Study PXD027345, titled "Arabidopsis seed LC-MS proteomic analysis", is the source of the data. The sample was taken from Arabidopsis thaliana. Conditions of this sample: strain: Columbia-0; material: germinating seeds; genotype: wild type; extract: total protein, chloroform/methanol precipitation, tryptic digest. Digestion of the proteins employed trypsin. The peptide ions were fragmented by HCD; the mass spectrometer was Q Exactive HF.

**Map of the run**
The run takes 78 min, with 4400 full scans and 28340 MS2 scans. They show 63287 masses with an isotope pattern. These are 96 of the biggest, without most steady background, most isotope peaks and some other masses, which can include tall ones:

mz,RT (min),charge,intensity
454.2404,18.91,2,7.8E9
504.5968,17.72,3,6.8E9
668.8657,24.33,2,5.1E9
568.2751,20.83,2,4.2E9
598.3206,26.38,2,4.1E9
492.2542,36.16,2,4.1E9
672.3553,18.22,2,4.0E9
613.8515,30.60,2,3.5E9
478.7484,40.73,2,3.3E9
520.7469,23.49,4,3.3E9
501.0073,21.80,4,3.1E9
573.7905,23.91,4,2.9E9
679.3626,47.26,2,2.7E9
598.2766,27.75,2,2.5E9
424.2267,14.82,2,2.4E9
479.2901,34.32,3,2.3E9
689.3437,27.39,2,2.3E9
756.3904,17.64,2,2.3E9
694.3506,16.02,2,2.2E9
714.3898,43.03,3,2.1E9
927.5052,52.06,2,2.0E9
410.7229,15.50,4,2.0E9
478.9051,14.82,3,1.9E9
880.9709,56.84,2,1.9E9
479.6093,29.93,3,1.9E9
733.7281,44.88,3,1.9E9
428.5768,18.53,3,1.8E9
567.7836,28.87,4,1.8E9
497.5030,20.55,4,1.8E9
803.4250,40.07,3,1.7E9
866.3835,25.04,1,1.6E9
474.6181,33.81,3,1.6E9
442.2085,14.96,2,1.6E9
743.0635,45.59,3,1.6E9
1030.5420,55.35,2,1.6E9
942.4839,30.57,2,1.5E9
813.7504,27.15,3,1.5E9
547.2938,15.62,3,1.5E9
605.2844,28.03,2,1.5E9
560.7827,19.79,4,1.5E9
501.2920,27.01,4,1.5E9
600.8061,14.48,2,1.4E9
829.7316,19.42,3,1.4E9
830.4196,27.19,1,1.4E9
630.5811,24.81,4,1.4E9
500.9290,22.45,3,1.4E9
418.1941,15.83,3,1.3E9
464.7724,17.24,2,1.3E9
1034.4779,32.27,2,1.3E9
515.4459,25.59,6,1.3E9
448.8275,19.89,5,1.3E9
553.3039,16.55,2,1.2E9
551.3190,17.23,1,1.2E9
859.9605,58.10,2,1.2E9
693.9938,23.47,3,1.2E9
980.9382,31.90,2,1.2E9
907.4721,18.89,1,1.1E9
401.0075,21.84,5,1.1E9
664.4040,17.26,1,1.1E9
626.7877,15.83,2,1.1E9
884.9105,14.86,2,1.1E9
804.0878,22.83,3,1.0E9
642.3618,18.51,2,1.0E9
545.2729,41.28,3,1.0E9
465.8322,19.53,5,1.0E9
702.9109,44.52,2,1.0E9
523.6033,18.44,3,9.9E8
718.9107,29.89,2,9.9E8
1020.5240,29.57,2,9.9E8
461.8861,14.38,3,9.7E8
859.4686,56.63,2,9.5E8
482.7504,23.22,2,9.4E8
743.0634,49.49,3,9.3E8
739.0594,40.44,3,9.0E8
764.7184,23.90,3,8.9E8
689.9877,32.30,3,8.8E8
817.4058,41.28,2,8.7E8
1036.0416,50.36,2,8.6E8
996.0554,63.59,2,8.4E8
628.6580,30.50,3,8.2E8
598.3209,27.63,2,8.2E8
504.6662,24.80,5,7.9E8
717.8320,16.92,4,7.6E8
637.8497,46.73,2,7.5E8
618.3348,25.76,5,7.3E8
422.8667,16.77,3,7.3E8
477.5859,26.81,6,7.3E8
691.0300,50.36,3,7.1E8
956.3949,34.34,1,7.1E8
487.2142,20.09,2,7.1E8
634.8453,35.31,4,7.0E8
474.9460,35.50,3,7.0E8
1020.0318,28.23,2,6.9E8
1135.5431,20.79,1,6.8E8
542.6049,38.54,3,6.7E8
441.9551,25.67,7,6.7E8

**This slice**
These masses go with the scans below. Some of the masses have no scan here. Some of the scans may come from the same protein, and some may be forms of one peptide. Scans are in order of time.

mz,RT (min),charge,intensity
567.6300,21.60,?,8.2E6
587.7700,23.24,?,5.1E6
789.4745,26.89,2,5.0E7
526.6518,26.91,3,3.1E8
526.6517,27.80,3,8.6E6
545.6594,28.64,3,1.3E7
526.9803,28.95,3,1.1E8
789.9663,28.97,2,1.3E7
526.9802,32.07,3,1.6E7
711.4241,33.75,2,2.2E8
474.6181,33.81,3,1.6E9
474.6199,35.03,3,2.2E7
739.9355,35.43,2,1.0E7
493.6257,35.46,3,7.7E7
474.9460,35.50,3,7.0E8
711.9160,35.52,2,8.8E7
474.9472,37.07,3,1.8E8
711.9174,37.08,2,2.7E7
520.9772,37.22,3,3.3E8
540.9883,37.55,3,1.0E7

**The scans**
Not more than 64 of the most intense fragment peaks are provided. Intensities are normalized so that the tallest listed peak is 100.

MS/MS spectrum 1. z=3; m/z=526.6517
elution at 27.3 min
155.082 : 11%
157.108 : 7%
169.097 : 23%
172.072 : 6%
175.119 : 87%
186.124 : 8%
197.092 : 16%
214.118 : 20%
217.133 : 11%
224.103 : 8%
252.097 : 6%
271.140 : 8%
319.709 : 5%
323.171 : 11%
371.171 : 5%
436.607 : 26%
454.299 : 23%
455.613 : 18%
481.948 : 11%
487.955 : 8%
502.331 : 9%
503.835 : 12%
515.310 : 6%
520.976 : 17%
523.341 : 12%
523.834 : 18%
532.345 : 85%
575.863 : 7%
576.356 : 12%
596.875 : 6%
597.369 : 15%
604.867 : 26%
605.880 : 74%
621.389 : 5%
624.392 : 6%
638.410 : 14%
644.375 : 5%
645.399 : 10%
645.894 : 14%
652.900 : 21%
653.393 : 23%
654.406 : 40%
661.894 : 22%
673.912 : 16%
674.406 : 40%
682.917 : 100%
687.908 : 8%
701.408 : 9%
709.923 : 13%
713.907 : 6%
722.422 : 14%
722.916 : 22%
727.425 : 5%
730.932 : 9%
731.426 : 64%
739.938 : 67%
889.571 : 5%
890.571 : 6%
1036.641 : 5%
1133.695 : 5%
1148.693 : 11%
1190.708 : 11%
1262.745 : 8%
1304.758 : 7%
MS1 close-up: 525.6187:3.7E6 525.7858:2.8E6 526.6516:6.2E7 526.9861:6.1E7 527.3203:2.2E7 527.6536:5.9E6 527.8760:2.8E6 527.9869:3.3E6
Assigned peaks: 175.119 is y1 +R, 638.410 is y5, 319.709 is y5^2, 454.299 is y7^2 +IR, 503.835 is y8^2 +V, 532.345 is y9^2 +G, 605.880 is y10^2 +F, 654.406 is y11^2 +P, 436.607 is y11^3, 682.917 is y12^2 +G, 455.613 is y12^3, 739.938 is y13^2 +N, 214.118 is b2 +VN, 271.140 is b3 +G, 157.108 is y1-H2O, 890.571 is y7-NH3, 523.834 is y9-NH3^2, 597.369 is y10-NH3^2, 645.894 is y11-NH3^2, 674.406 is y12-NH3^2, 731.426 is y13-NH3^2, 197.092 is b2-NH3, 186.124 is a2, 520.976 is precursor-NH3^3, 155.082 is internal-GP, 172.072 is internal-NG
Match: VNGPFGVIRPPLRR
Reliability: high
Alternatives: nothing close
Protein: 12S seed storage protein CRB (CRB, P15456)

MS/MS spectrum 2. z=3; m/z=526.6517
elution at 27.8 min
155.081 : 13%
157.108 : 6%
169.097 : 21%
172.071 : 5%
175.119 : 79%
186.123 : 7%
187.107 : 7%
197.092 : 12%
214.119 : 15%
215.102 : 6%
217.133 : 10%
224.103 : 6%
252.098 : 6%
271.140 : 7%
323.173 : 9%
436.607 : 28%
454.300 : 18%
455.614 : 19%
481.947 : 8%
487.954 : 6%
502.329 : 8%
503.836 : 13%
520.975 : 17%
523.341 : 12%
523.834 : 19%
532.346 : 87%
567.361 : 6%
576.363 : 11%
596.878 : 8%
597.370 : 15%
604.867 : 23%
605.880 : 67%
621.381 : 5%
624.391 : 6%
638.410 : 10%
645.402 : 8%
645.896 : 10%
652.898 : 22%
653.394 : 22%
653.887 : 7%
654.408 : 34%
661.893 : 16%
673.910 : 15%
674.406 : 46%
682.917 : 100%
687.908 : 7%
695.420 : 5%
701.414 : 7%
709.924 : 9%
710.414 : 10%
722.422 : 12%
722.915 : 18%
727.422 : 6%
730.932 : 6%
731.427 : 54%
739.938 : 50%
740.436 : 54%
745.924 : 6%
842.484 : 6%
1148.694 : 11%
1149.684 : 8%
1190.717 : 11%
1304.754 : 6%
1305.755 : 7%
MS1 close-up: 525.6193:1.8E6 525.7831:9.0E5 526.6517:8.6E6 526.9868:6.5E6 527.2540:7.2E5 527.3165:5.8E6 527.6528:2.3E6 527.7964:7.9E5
The same precursor as scan 1. The peaks in common include scan 1's y8^2, y9^2, y10^2, y11^2, y11^3, y12^2, y12^3 and y13^2.
Assigned peaks: 175.119 is y1 +R, 638.410 is y5, 454.300 is y7^2 +IR, 503.836 is y8^2 +V, 532.346 is y9^2 +G, 605.880 is y10^2 +F, 654.408 is y11^2 +P, 436.607 is y11^3, 682.917 is y12^2 +G, 455.614 is y12^3, 739.938 is y13^2 +N, 214.119 is b2 +VN, 271.140 is b3 +G, 157.108 is y1-H2O, 621.381 is y5-NH3, 523.834 is y9-NH3^2, 597.370 is y10-NH3^2, 645.896 is y11-NH3^2, 674.406 is y12-NH3^2, 731.427 is y13-NH3^2, 197.092 is b2-NH3, 186.123 is a2, 520.975 is precursor-NH3^3, 155.081 is internal-GP, 172.071 is internal-NG, 740.436 is y13^2 13C
Match: VNGPFGVIRPPLRR
Reliability: high
Alternatives: nothing close
Protein: 12S seed storage protein CRB (CRB, P15456)

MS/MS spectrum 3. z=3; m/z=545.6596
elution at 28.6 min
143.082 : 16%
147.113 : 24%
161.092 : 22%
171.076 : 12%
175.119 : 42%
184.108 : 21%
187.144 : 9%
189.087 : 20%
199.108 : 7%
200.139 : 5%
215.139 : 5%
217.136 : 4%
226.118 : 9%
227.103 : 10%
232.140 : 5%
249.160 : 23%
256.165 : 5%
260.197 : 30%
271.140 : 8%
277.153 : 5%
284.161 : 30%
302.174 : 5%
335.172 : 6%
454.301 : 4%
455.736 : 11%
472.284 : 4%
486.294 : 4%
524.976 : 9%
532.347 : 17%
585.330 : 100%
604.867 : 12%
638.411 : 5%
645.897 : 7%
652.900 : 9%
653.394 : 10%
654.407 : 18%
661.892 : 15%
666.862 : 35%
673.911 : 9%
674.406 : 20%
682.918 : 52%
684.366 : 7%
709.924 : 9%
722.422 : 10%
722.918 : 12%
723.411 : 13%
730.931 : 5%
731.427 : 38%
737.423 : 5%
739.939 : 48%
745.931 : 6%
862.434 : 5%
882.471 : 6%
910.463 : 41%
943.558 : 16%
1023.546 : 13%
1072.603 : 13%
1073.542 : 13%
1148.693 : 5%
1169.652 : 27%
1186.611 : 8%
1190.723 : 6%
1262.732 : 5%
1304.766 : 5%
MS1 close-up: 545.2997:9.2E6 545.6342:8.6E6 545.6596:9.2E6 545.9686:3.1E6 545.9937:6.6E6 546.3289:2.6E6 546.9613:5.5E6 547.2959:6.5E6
Against scan 1, this peptide measures about 57.02 Da heavier. The peaks in common include that scan's y1, y5, y7^2, y9^2, y11^2, y12^2 and y13^2. Shifted by that mass: scan 1's b2 to 271.140.
Assigned peaks: 175.119 is y1 +R, 638.411 is y5, 454.301 is y7^2 +IR, 532.347 is y9^2 +GV, 654.407 is y11^2 +PF, 682.918 is y12^2 +G, 739.939 is y13^2 +N, 271.140 is b2 +(+57.02)-VN, 730.931 is b13^2, 645.897 is y11-NH3^2, 674.406 is y12-NH3^2, 731.427 is y13-NH3^2, 722.422 is b13-NH3^2, 722.918 is b13-NH3^2 13C
Match: (+57.02)-VNGPFGVIRPPLRR
Reliability: medium
Alternatives: nothing close
Protein: 12S seed storage protein CRB (CRB, P15456), if the peptide is right

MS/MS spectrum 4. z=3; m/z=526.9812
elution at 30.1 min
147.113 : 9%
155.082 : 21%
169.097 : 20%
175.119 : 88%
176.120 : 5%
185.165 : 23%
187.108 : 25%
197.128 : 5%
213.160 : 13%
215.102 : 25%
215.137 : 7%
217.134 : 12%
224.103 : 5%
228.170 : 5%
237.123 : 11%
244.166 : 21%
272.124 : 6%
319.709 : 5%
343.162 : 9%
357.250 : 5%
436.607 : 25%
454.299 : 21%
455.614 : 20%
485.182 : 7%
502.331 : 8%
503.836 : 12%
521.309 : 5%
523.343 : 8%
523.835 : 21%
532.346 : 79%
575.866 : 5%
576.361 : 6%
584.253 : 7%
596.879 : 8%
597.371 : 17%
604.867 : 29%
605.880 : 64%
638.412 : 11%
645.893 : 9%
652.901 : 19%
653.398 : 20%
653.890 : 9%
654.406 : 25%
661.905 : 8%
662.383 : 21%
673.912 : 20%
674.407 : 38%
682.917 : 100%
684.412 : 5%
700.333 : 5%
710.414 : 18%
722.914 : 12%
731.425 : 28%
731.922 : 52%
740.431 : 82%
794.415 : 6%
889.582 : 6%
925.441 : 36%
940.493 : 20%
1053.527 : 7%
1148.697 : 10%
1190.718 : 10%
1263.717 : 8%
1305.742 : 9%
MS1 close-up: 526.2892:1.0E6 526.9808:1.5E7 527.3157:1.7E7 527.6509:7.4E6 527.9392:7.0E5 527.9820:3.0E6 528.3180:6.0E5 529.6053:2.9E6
Against scan 1, the neutral mass is about 0.99 Da heavier. Recurring here: that scan's y7^2, y8^2, y9^2, y10^2, y11^2, y11^3, y12^2 and y12^3. Moved by the same mass, divided by the ion's charge: that scan's b2 to 215.102, b3 to 272.124, y13^2 to 740.431.
Assigned peaks: 175.119 is y1 +R, 638.412 is y5, 319.709 is y5^2, 454.299 is y7^2 +IR, 503.836 is y8^2 +V, 532.346 is y9^2 +G, 605.880 is y10^2 +F, 654.406 is y11^2 +P, 436.607 is y11^3, 682.917 is y12^2 +G, 455.614 is y12^3, 740.431 is y13^2 +N(+0.98), 215.102 is b2 +VN(+0.98), 272.124 is b3 +G, 523.343 is y4-H2O, 523.835 is y9-NH3^2, 597.371 is y10-NH3^2, 645.893 is y11-NH3^2, 674.407 is y12-NH3^2, 731.922 is y13-NH3^2, 187.108 is a2, 155.082 is internal-GP, 185.165 is internal-VI-CO, 213.160 is internal-VI, 176.120 is y1 13C
Match: VN(+0.98)GPFGVIRPPLRR
Reliability: high
Alternatives: nothing close
Protein: 12S seed storage protein CRB (CRB, P15456)

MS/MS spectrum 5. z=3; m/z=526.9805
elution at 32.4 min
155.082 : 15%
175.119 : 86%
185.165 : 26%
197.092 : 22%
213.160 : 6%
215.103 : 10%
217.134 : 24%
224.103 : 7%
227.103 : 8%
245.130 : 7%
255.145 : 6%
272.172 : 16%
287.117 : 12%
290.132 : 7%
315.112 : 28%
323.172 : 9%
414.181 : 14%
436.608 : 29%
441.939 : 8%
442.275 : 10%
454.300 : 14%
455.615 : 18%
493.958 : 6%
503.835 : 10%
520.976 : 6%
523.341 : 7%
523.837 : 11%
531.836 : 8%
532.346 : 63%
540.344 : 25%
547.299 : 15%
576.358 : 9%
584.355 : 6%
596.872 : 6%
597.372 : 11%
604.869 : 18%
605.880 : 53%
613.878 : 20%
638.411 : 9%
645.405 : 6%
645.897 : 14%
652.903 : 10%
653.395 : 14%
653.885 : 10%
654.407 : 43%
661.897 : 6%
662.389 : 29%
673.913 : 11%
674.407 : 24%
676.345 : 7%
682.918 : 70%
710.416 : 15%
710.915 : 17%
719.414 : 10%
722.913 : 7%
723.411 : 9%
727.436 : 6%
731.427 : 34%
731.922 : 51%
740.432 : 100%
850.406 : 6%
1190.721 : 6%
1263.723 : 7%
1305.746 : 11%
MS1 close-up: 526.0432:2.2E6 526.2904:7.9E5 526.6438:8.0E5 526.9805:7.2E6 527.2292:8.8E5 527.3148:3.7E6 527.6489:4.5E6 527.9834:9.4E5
The same precursor as scan 4, but 2 min later. The peaks in common include scan 4's y8^2, y9^2, y10^2, y11^2, y11^3, y12^2, y12^3 and y13^2.
Assigned peaks: 175.119 is y1 +R, 638.411 is y5, 454.300 is y7^2 +IR, 503.835 is y8^2 +V, 532.346 is y9^2 +G, 605.880 is y10^2 +F, 654.407 is y11^2 +P, 436.608 is y11^3, 682.918 is y12^2 +G, 455.615 is y12^3, 740.432 is y13^2 +N(+0.98), 493.958 is y13^3, 215.103 is b2 +VN(+0.98), 523.837 is y9-NH3^2, 597.372 is y10-NH3^2, 645.897 is y11-NH3^2, 674.407 is y12-NH3^2, 731.922 is y13-NH3^2, 197.092 is b2-H2O, 520.976 is precursor-H2O^3, 155.082 is internal-GP, 185.165 is internal-VI-CO, 213.160 is internal-VI, 217.134 is internal-PF-CO, 245.130 is internal-PF
Match: VN(+0.98)GPFGVIRPPLRR
Reliability: high
Alternatives: nothing close
Protein: 12S seed storage protein CRB (CRB, P15456)

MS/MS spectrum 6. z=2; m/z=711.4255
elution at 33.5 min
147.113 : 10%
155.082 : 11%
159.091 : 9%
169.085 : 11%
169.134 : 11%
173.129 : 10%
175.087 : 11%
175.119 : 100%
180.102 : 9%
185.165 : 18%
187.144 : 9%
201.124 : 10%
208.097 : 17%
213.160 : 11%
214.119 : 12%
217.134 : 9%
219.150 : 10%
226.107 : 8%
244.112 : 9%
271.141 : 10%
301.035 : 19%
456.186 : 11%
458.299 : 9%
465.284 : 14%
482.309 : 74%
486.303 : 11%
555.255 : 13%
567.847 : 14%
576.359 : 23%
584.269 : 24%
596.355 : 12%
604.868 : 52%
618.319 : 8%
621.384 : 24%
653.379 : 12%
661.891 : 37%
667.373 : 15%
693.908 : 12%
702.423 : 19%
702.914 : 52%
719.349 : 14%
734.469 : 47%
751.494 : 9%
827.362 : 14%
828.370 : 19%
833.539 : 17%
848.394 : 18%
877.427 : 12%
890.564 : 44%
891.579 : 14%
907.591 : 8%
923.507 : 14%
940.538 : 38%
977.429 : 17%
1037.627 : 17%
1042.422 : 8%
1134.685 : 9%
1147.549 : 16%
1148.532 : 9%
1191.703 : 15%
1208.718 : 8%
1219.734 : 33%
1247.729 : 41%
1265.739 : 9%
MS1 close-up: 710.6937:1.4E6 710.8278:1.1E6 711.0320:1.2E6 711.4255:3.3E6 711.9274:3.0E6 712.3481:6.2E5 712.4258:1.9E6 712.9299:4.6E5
Compared with scan 1, the neutral mass is about 156.10 Da lighter. The peaks in common include that scan's b2, b3 and y1. Moved by the same mass, divided by the ion's charge: that scan's y5 to 482.309 (y4 here), y11^2 to 576.359 (y10^2 here), y12^2 to 604.868 (y11^2 here), y13^2 to 661.891 (y12^2 here).
Assigned peaks: 175.119 is y1 +R, 482.309 is y4 +PPL, 751.494 is y6 +IR, 907.591 is y8 +GV, 576.359 is y10^2 +PF, 1208.718 is y11 +G, 604.868 is y11^2, 661.891 is y12^2 +N, 214.119 is b2 +VN, 271.141 is b3 +G, 940.538 is b9, 1247.729 is b12 +PPL, 465.284 is y4-NH3, 621.384 is y5-NH3, 734.469 is y6-NH3, 833.539 is y7-NH3, 890.564 is y8-NH3, 1037.627 is y9-NH3, 1134.685 is y10-NH3, 567.847 is y10-NH3^2, 1191.703 is y11-NH3, 596.355 is y11-NH3^2, 653.379 is y12-NH3^2, 555.255 is b6-NH3, 923.507 is b9-NH3, 1219.734 is a12, 702.423 is precursor-H2O^2, 702.914 is precursor-NH3^2, 155.082 is internal-GP, 185.165 is internal-VI-CO, 213.160 is internal-VI
Match: VNGPFGVIRPPLR
Reliability: high
Alternatives: nothing close
Protein: 12S seed storage protein CRB (CRB, P15456)

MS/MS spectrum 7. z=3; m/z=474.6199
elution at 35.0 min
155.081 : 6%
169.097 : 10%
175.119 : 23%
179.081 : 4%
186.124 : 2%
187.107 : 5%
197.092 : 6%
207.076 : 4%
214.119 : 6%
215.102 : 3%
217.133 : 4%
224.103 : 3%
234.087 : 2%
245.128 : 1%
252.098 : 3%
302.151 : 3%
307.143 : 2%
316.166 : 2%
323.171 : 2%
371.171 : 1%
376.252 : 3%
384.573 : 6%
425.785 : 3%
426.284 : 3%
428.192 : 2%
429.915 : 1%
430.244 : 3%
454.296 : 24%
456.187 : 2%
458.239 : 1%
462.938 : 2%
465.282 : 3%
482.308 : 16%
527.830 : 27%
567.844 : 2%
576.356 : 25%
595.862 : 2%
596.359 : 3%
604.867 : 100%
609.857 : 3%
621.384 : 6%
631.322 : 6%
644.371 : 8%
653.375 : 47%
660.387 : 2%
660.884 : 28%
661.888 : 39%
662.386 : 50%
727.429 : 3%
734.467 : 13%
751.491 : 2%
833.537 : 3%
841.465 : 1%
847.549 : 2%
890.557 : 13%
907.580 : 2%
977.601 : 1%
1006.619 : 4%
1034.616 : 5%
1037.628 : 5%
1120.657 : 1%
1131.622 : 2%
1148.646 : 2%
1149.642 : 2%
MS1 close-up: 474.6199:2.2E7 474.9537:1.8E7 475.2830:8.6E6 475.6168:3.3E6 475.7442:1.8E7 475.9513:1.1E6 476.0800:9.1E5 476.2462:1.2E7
Same neutral mass as scan 6, in a different charge state, but 2 min later. Recurring here: scan 6's b2, y1, y4, y6, y8, y10^2, y11^2 and y12^2.
Assigned peaks: 175.119 is y1 +R, 482.308 is y4 +PPL, 751.491 is y6 +IR, 376.252 is y6^2, 425.785 is y7^2 +V, 907.580 is y8 +G, 454.296 is y8^2, 527.830 is y9^2 +F, 576.356 is y10^2 +P, 384.573 is y10^3, 604.867 is y11^2 +G, 661.888 is y12^2 +N, 214.119 is b2 +VN, 465.282 is y4-NH3, 621.384 is y5-NH3, 734.467 is y6-NH3, 833.537 is y7-NH3, 890.557 is y8-NH3, 1037.628 is y9-NH3, 567.844 is y10-NH3^2, 596.359 is y11-NH3^2, 653.375 is y12-NH3^2, 197.092 is b2-NH3, 186.124 is a2, 155.081 is internal-GP, 217.133 is internal-PF-CO, 245.128 is internal-PF, 302.151 is internal-GPF, 426.284 is internal-GVIR, 662.386 is y12^2 13C
Match: VNGPFGVIRPPLR
Reliability: high
Alternatives: nothing close
Protein: 12S seed storage protein CRB (CRB, P15456)

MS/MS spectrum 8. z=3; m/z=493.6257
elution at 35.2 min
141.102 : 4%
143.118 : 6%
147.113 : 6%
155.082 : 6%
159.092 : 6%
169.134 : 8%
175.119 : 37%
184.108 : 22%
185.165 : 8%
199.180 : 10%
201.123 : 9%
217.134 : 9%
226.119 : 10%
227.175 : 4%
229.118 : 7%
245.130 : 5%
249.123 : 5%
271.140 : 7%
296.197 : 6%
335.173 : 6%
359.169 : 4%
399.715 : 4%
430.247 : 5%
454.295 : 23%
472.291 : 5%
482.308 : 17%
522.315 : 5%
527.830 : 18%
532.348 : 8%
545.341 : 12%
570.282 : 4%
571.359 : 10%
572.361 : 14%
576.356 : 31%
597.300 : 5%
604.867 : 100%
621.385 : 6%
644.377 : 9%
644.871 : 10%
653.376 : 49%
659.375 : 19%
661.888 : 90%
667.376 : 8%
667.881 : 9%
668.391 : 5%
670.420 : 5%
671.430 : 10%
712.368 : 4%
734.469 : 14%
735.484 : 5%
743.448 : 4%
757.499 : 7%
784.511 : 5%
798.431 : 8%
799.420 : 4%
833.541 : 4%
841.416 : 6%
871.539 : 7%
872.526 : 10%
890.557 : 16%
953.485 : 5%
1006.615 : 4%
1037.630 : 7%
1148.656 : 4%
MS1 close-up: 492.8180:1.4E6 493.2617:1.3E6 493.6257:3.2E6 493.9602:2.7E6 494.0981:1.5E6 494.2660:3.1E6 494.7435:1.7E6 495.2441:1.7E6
Compared with scan 7, the neutral mass is about 57.02 Da heavier. The peaks in common include that scan's y1, y4, y8^2, y9^2, y10^2, y11^2 and y12^2. Shifted by that mass: scan 7's b2 to 271.140.
Assigned peaks: 175.119 is y1 +R, 482.308 is y4 +PPL, 454.295 is y8^2, 527.830 is y9^2 +F, 576.356 is y10^2 +P, 604.867 is y11^2 +G, 661.888 is y12^2 +N, 271.140 is b2 +(+57.02)-VN, 621.385 is y5-NH3, 734.469 is y6-NH3, 833.541 is y7-NH3, 890.557 is y8-NH3, 1037.630 is y9-NH3, 653.376 is y12-NH3^2, 155.082 is internal-GP, 217.134 is internal-PF-CO, 245.130 is internal-PF, 359.169 is internal-GPFG
Match: (+57.02)-VNGPFGVIRPPLR
Reliability: fairly high
Alternatives: nothing close
Protein: 12S seed storage protein CRB (CRB, P15456)

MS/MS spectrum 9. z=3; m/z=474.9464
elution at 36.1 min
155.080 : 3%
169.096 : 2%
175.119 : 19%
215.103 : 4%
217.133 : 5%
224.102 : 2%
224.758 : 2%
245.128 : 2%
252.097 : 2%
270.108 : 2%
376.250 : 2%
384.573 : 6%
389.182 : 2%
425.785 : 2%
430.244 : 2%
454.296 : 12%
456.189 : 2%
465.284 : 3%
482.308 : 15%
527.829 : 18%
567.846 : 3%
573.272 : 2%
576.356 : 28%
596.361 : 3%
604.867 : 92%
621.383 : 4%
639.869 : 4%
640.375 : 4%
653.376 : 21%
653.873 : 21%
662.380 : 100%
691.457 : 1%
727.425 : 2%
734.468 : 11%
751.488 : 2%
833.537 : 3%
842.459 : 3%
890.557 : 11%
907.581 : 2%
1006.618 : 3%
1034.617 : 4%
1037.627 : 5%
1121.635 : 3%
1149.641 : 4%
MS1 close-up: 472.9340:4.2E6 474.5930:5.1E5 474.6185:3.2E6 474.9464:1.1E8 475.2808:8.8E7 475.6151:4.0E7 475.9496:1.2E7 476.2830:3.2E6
Against scan 7, the neutral mass is about 0.98 Da heavier. Recurring here: that scan's y6^2, y7^2, y8, y8^2, y9^2, y10^2, y10^3 and y11^2. Moved by the same mass, divided by the ion's charge: that scan's b2 to 215.103, y12^2 to 662.380.
Assigned peaks: 175.119 is y1 +R, 482.308 is y4 +PPL, 751.488 is y6 +IR, 376.250 is y6^2, 425.785 is y7^2 +V, 907.581 is y8 +G, 454.296 is y8^2, 527.829 is y9^2 +F, 576.356 is y10^2 +P, 384.573 is y10^3, 604.867 is y11^2 +G, 662.380 is y12^2 +N(+0.98), 215.103 is b2 +VN(+0.98), 573.272 is b6, 465.284 is y4-NH3, 621.383 is y5-NH3, 734.468 is y6-NH3, 833.537 is y7-NH3, 890.557 is y8-NH3, 1037.627 is y9-NH3, 567.846 is y10-NH3^2, 653.873 is y12-NH3^2, 155.080 is internal-GP, 217.133 is internal-PF-CO, 245.128 is internal-PF, 270.108 is internal-N(+0.98)GP
Match: VN(+0.98)GPFGVIRPPLR
Reliability: high
Alternatives: nothing close
Protein: 12S seed storage protein CRB (CRB, P15456)

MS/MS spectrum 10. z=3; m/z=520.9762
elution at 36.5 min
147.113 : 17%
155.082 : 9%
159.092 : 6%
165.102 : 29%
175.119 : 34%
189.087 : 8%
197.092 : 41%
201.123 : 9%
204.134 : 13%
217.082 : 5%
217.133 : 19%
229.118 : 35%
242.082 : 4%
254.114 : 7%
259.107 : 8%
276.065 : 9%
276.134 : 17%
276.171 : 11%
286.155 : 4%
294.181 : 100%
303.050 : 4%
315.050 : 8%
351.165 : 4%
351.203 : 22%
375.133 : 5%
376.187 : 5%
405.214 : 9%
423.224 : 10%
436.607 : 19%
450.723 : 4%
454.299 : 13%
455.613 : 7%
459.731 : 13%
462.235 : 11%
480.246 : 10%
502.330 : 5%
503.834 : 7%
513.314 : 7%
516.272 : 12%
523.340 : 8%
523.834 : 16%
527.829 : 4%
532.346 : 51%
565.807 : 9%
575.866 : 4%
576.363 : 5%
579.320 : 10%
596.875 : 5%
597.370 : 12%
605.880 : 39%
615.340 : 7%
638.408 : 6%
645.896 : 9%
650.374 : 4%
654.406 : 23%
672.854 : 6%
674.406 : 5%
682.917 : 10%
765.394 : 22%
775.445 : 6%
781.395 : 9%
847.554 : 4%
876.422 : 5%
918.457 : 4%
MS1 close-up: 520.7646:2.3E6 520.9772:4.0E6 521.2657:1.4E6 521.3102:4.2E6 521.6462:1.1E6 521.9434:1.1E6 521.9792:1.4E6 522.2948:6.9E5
Compared with scan 1, the neutral mass is about 17.03 Da lighter. The peaks in common include scan 1's y7^2, y8^2, y9^2, y10^2, y11^2, y11^3, y12^2 and y12^3. Shifted by that mass: scan 1's b2 to 197.092, b3 to 254.114.
Assigned peaks: 175.119 is y1 +R, 638.408 is y5, 454.299 is y7^2 +IR, 503.834 is y8^2 +V, 532.346 is y9^2 +G, 605.880 is y10^2 +F, 654.406 is y11^2 +P, 436.607 is y11^3, 682.917 is y12^2 +G, 455.613 is y12^3, 197.092 is b2 +VN(-17.03), 254.114 is b3 +G, 351.165 is b4 +P, 523.834 is y9-NH3^2, 597.370 is y10-NH3^2, 645.896 is y11-NH3^2, 674.406 is y12-NH3^2
Match: VN(-17.03)GPFGVIRPPLRR
Reliability: medium
Alternatives: nothing close
Protein: 12S seed storage protein CRB (CRB, P15456), if the peptide is right

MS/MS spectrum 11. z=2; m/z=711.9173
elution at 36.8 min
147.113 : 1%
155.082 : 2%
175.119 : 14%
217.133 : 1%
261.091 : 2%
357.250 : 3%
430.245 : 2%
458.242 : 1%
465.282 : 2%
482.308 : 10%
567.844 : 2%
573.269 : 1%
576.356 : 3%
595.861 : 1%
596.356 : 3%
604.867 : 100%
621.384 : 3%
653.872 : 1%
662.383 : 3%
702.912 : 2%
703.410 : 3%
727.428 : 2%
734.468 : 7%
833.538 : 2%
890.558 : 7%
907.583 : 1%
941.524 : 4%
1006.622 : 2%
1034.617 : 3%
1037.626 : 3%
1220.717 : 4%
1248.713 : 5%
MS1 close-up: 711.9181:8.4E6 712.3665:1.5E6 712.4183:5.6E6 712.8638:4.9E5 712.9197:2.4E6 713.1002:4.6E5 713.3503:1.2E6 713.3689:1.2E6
The same neutral mass as scan 9, in a different charge state. Recurring here: that scan's b6, y1, y4, y8, y10^2, y11^2 and y12^2.
Assigned peaks: 175.119 is y1 +R, 482.308 is y4 +PPL, 907.583 is y8, 576.356 is y10^2 +PF, 604.867 is y11^2 +G, 662.383 is y12^2 +N(+0.98), 573.269 is b6, 941.524 is b9 +VIR, 1248.713 is b12 +PPL, 465.282 is y4-NH3, 621.384 is y5-NH3, 734.468 is y6-NH3, 833.538 is y7-NH3, 890.558 is y8-NH3, 1037.626 is y9-NH3, 567.844 is y10-NH3^2, 596.356 is y11-NH3^2, 653.872 is y12-NH3^2, 1220.717 is a12, 702.912 is precursor-H2O^2, 155.082 is internal-GP, 703.410 is precursor-H2O^2 13C
Match: VN(+0.98)GPFGVIRPPLR
Reliability: high
Alternatives: nothing close
Protein: 12S seed storage protein CRB (CRB, P15456)

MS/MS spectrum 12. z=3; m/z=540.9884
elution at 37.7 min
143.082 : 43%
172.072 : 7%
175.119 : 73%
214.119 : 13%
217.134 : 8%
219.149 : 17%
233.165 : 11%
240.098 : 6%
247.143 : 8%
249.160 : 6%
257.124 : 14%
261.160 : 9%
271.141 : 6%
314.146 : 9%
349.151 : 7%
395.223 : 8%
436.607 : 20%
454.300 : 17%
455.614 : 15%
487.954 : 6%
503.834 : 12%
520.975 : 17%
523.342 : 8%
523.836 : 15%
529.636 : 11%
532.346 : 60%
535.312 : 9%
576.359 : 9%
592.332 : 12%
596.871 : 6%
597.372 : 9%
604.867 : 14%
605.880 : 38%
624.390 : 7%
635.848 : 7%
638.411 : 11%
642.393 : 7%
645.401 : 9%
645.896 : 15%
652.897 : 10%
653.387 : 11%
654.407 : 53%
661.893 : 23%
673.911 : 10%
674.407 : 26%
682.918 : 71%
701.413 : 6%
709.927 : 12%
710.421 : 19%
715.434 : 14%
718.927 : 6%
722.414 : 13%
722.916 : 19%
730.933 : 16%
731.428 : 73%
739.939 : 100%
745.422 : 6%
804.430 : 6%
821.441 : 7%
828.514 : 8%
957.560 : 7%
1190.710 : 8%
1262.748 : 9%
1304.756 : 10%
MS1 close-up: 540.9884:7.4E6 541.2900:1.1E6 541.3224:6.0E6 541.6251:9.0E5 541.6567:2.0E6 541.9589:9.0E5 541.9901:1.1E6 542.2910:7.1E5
Against scan 1, the neutral mass is about 43.01 Da heavier. Recurring here: that scan's y8^2, y9^2, y10^2, y11^2, y11^3, y12^2, y12^3 and y13^2. Moved by the same mass: that scan's b2 to 257.124, b3 to 314.146.
Assigned peaks: 175.119 is y1 +R, 638.411 is y5, 454.300 is y7^2 +IR, 503.834 is y8^2 +V, 532.346 is y9^2 +G, 605.880 is y10^2 +F, 654.407 is y11^2 +P, 436.607 is y11^3, 682.918 is y12^2 +G, 455.614 is y12^3, 739.939 is y13^2 +N, 143.082 is b1 +(+43.01)-V, 257.124 is b2 +N, 314.146 is b3 +G, 523.836 is y9-NH3^2, 597.372 is y10-NH3^2, 645.896 is y11-NH3^2, 674.407 is y12-NH3^2, 731.428 is y13-NH3^2, 240.098 is b2-NH3, 535.312 is precursor-NH3^3, 172.072 is internal-NG
Match: (+43.01)-VNGPFGVIRPPLRR
Reliability: fairly high
Alternatives: nothing close
Protein: 12S seed storage protein CRB (CRB, P15456)

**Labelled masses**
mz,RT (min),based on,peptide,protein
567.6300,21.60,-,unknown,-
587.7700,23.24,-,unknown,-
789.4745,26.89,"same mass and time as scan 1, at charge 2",VNGPFGVIRPPLRR,CRB
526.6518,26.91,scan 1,VNGPFGVIRPPLRR,CRB
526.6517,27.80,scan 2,VNGPFGVIRPPLRR,CRB
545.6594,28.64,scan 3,(+57.02)-VNGPFGVIRPPLRR (uncertain),"CRB, if the peptide is right"
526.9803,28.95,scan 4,VN(+0.98)GPFGVIRPPLRR,CRB
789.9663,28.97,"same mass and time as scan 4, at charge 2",VN(+0.98)GPFGVIRPPLRR,CRB
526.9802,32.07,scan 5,VN(+0.98)GPFGVIRPPLRR,CRB
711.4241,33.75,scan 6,VNGPFGVIRPPLR,CRB
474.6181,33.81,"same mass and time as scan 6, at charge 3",VNGPFGVIRPPLR,CRB
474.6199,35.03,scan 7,VNGPFGVIRPPLR,CRB
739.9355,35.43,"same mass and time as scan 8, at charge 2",(+57.02)-VNGPFGVIRPPLR,CRB
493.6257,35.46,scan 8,(+57.02)-VNGPFGVIRPPLR,CRB
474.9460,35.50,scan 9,VN(+0.98)GPFGVIRPPLR,CRB
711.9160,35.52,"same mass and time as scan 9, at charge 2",VN(+0.98)GPFGVIRPPLR,CRB
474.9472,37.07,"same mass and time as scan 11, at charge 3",VN(+0.98)GPFGVIRPPLR,CRB
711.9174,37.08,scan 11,VN(+0.98)GPFGVIRPPLR,CRB
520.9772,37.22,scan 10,VN(-17.03)GPFGVIRPPLRR (uncertain),"CRB, if the peptide is right"
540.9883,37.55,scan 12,(+43.01)-VNGPFGVIRPPLRR,CRB

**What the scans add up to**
- Scans 1, 2, 4, 5, 6, 7, 8, 9, 11 and 12: 2 peptides of 12S seed storage protein CRB (CRB, P15456). These scans cover residues 244-257 of its 455 residues. Scans 3 and 10 may belong here too.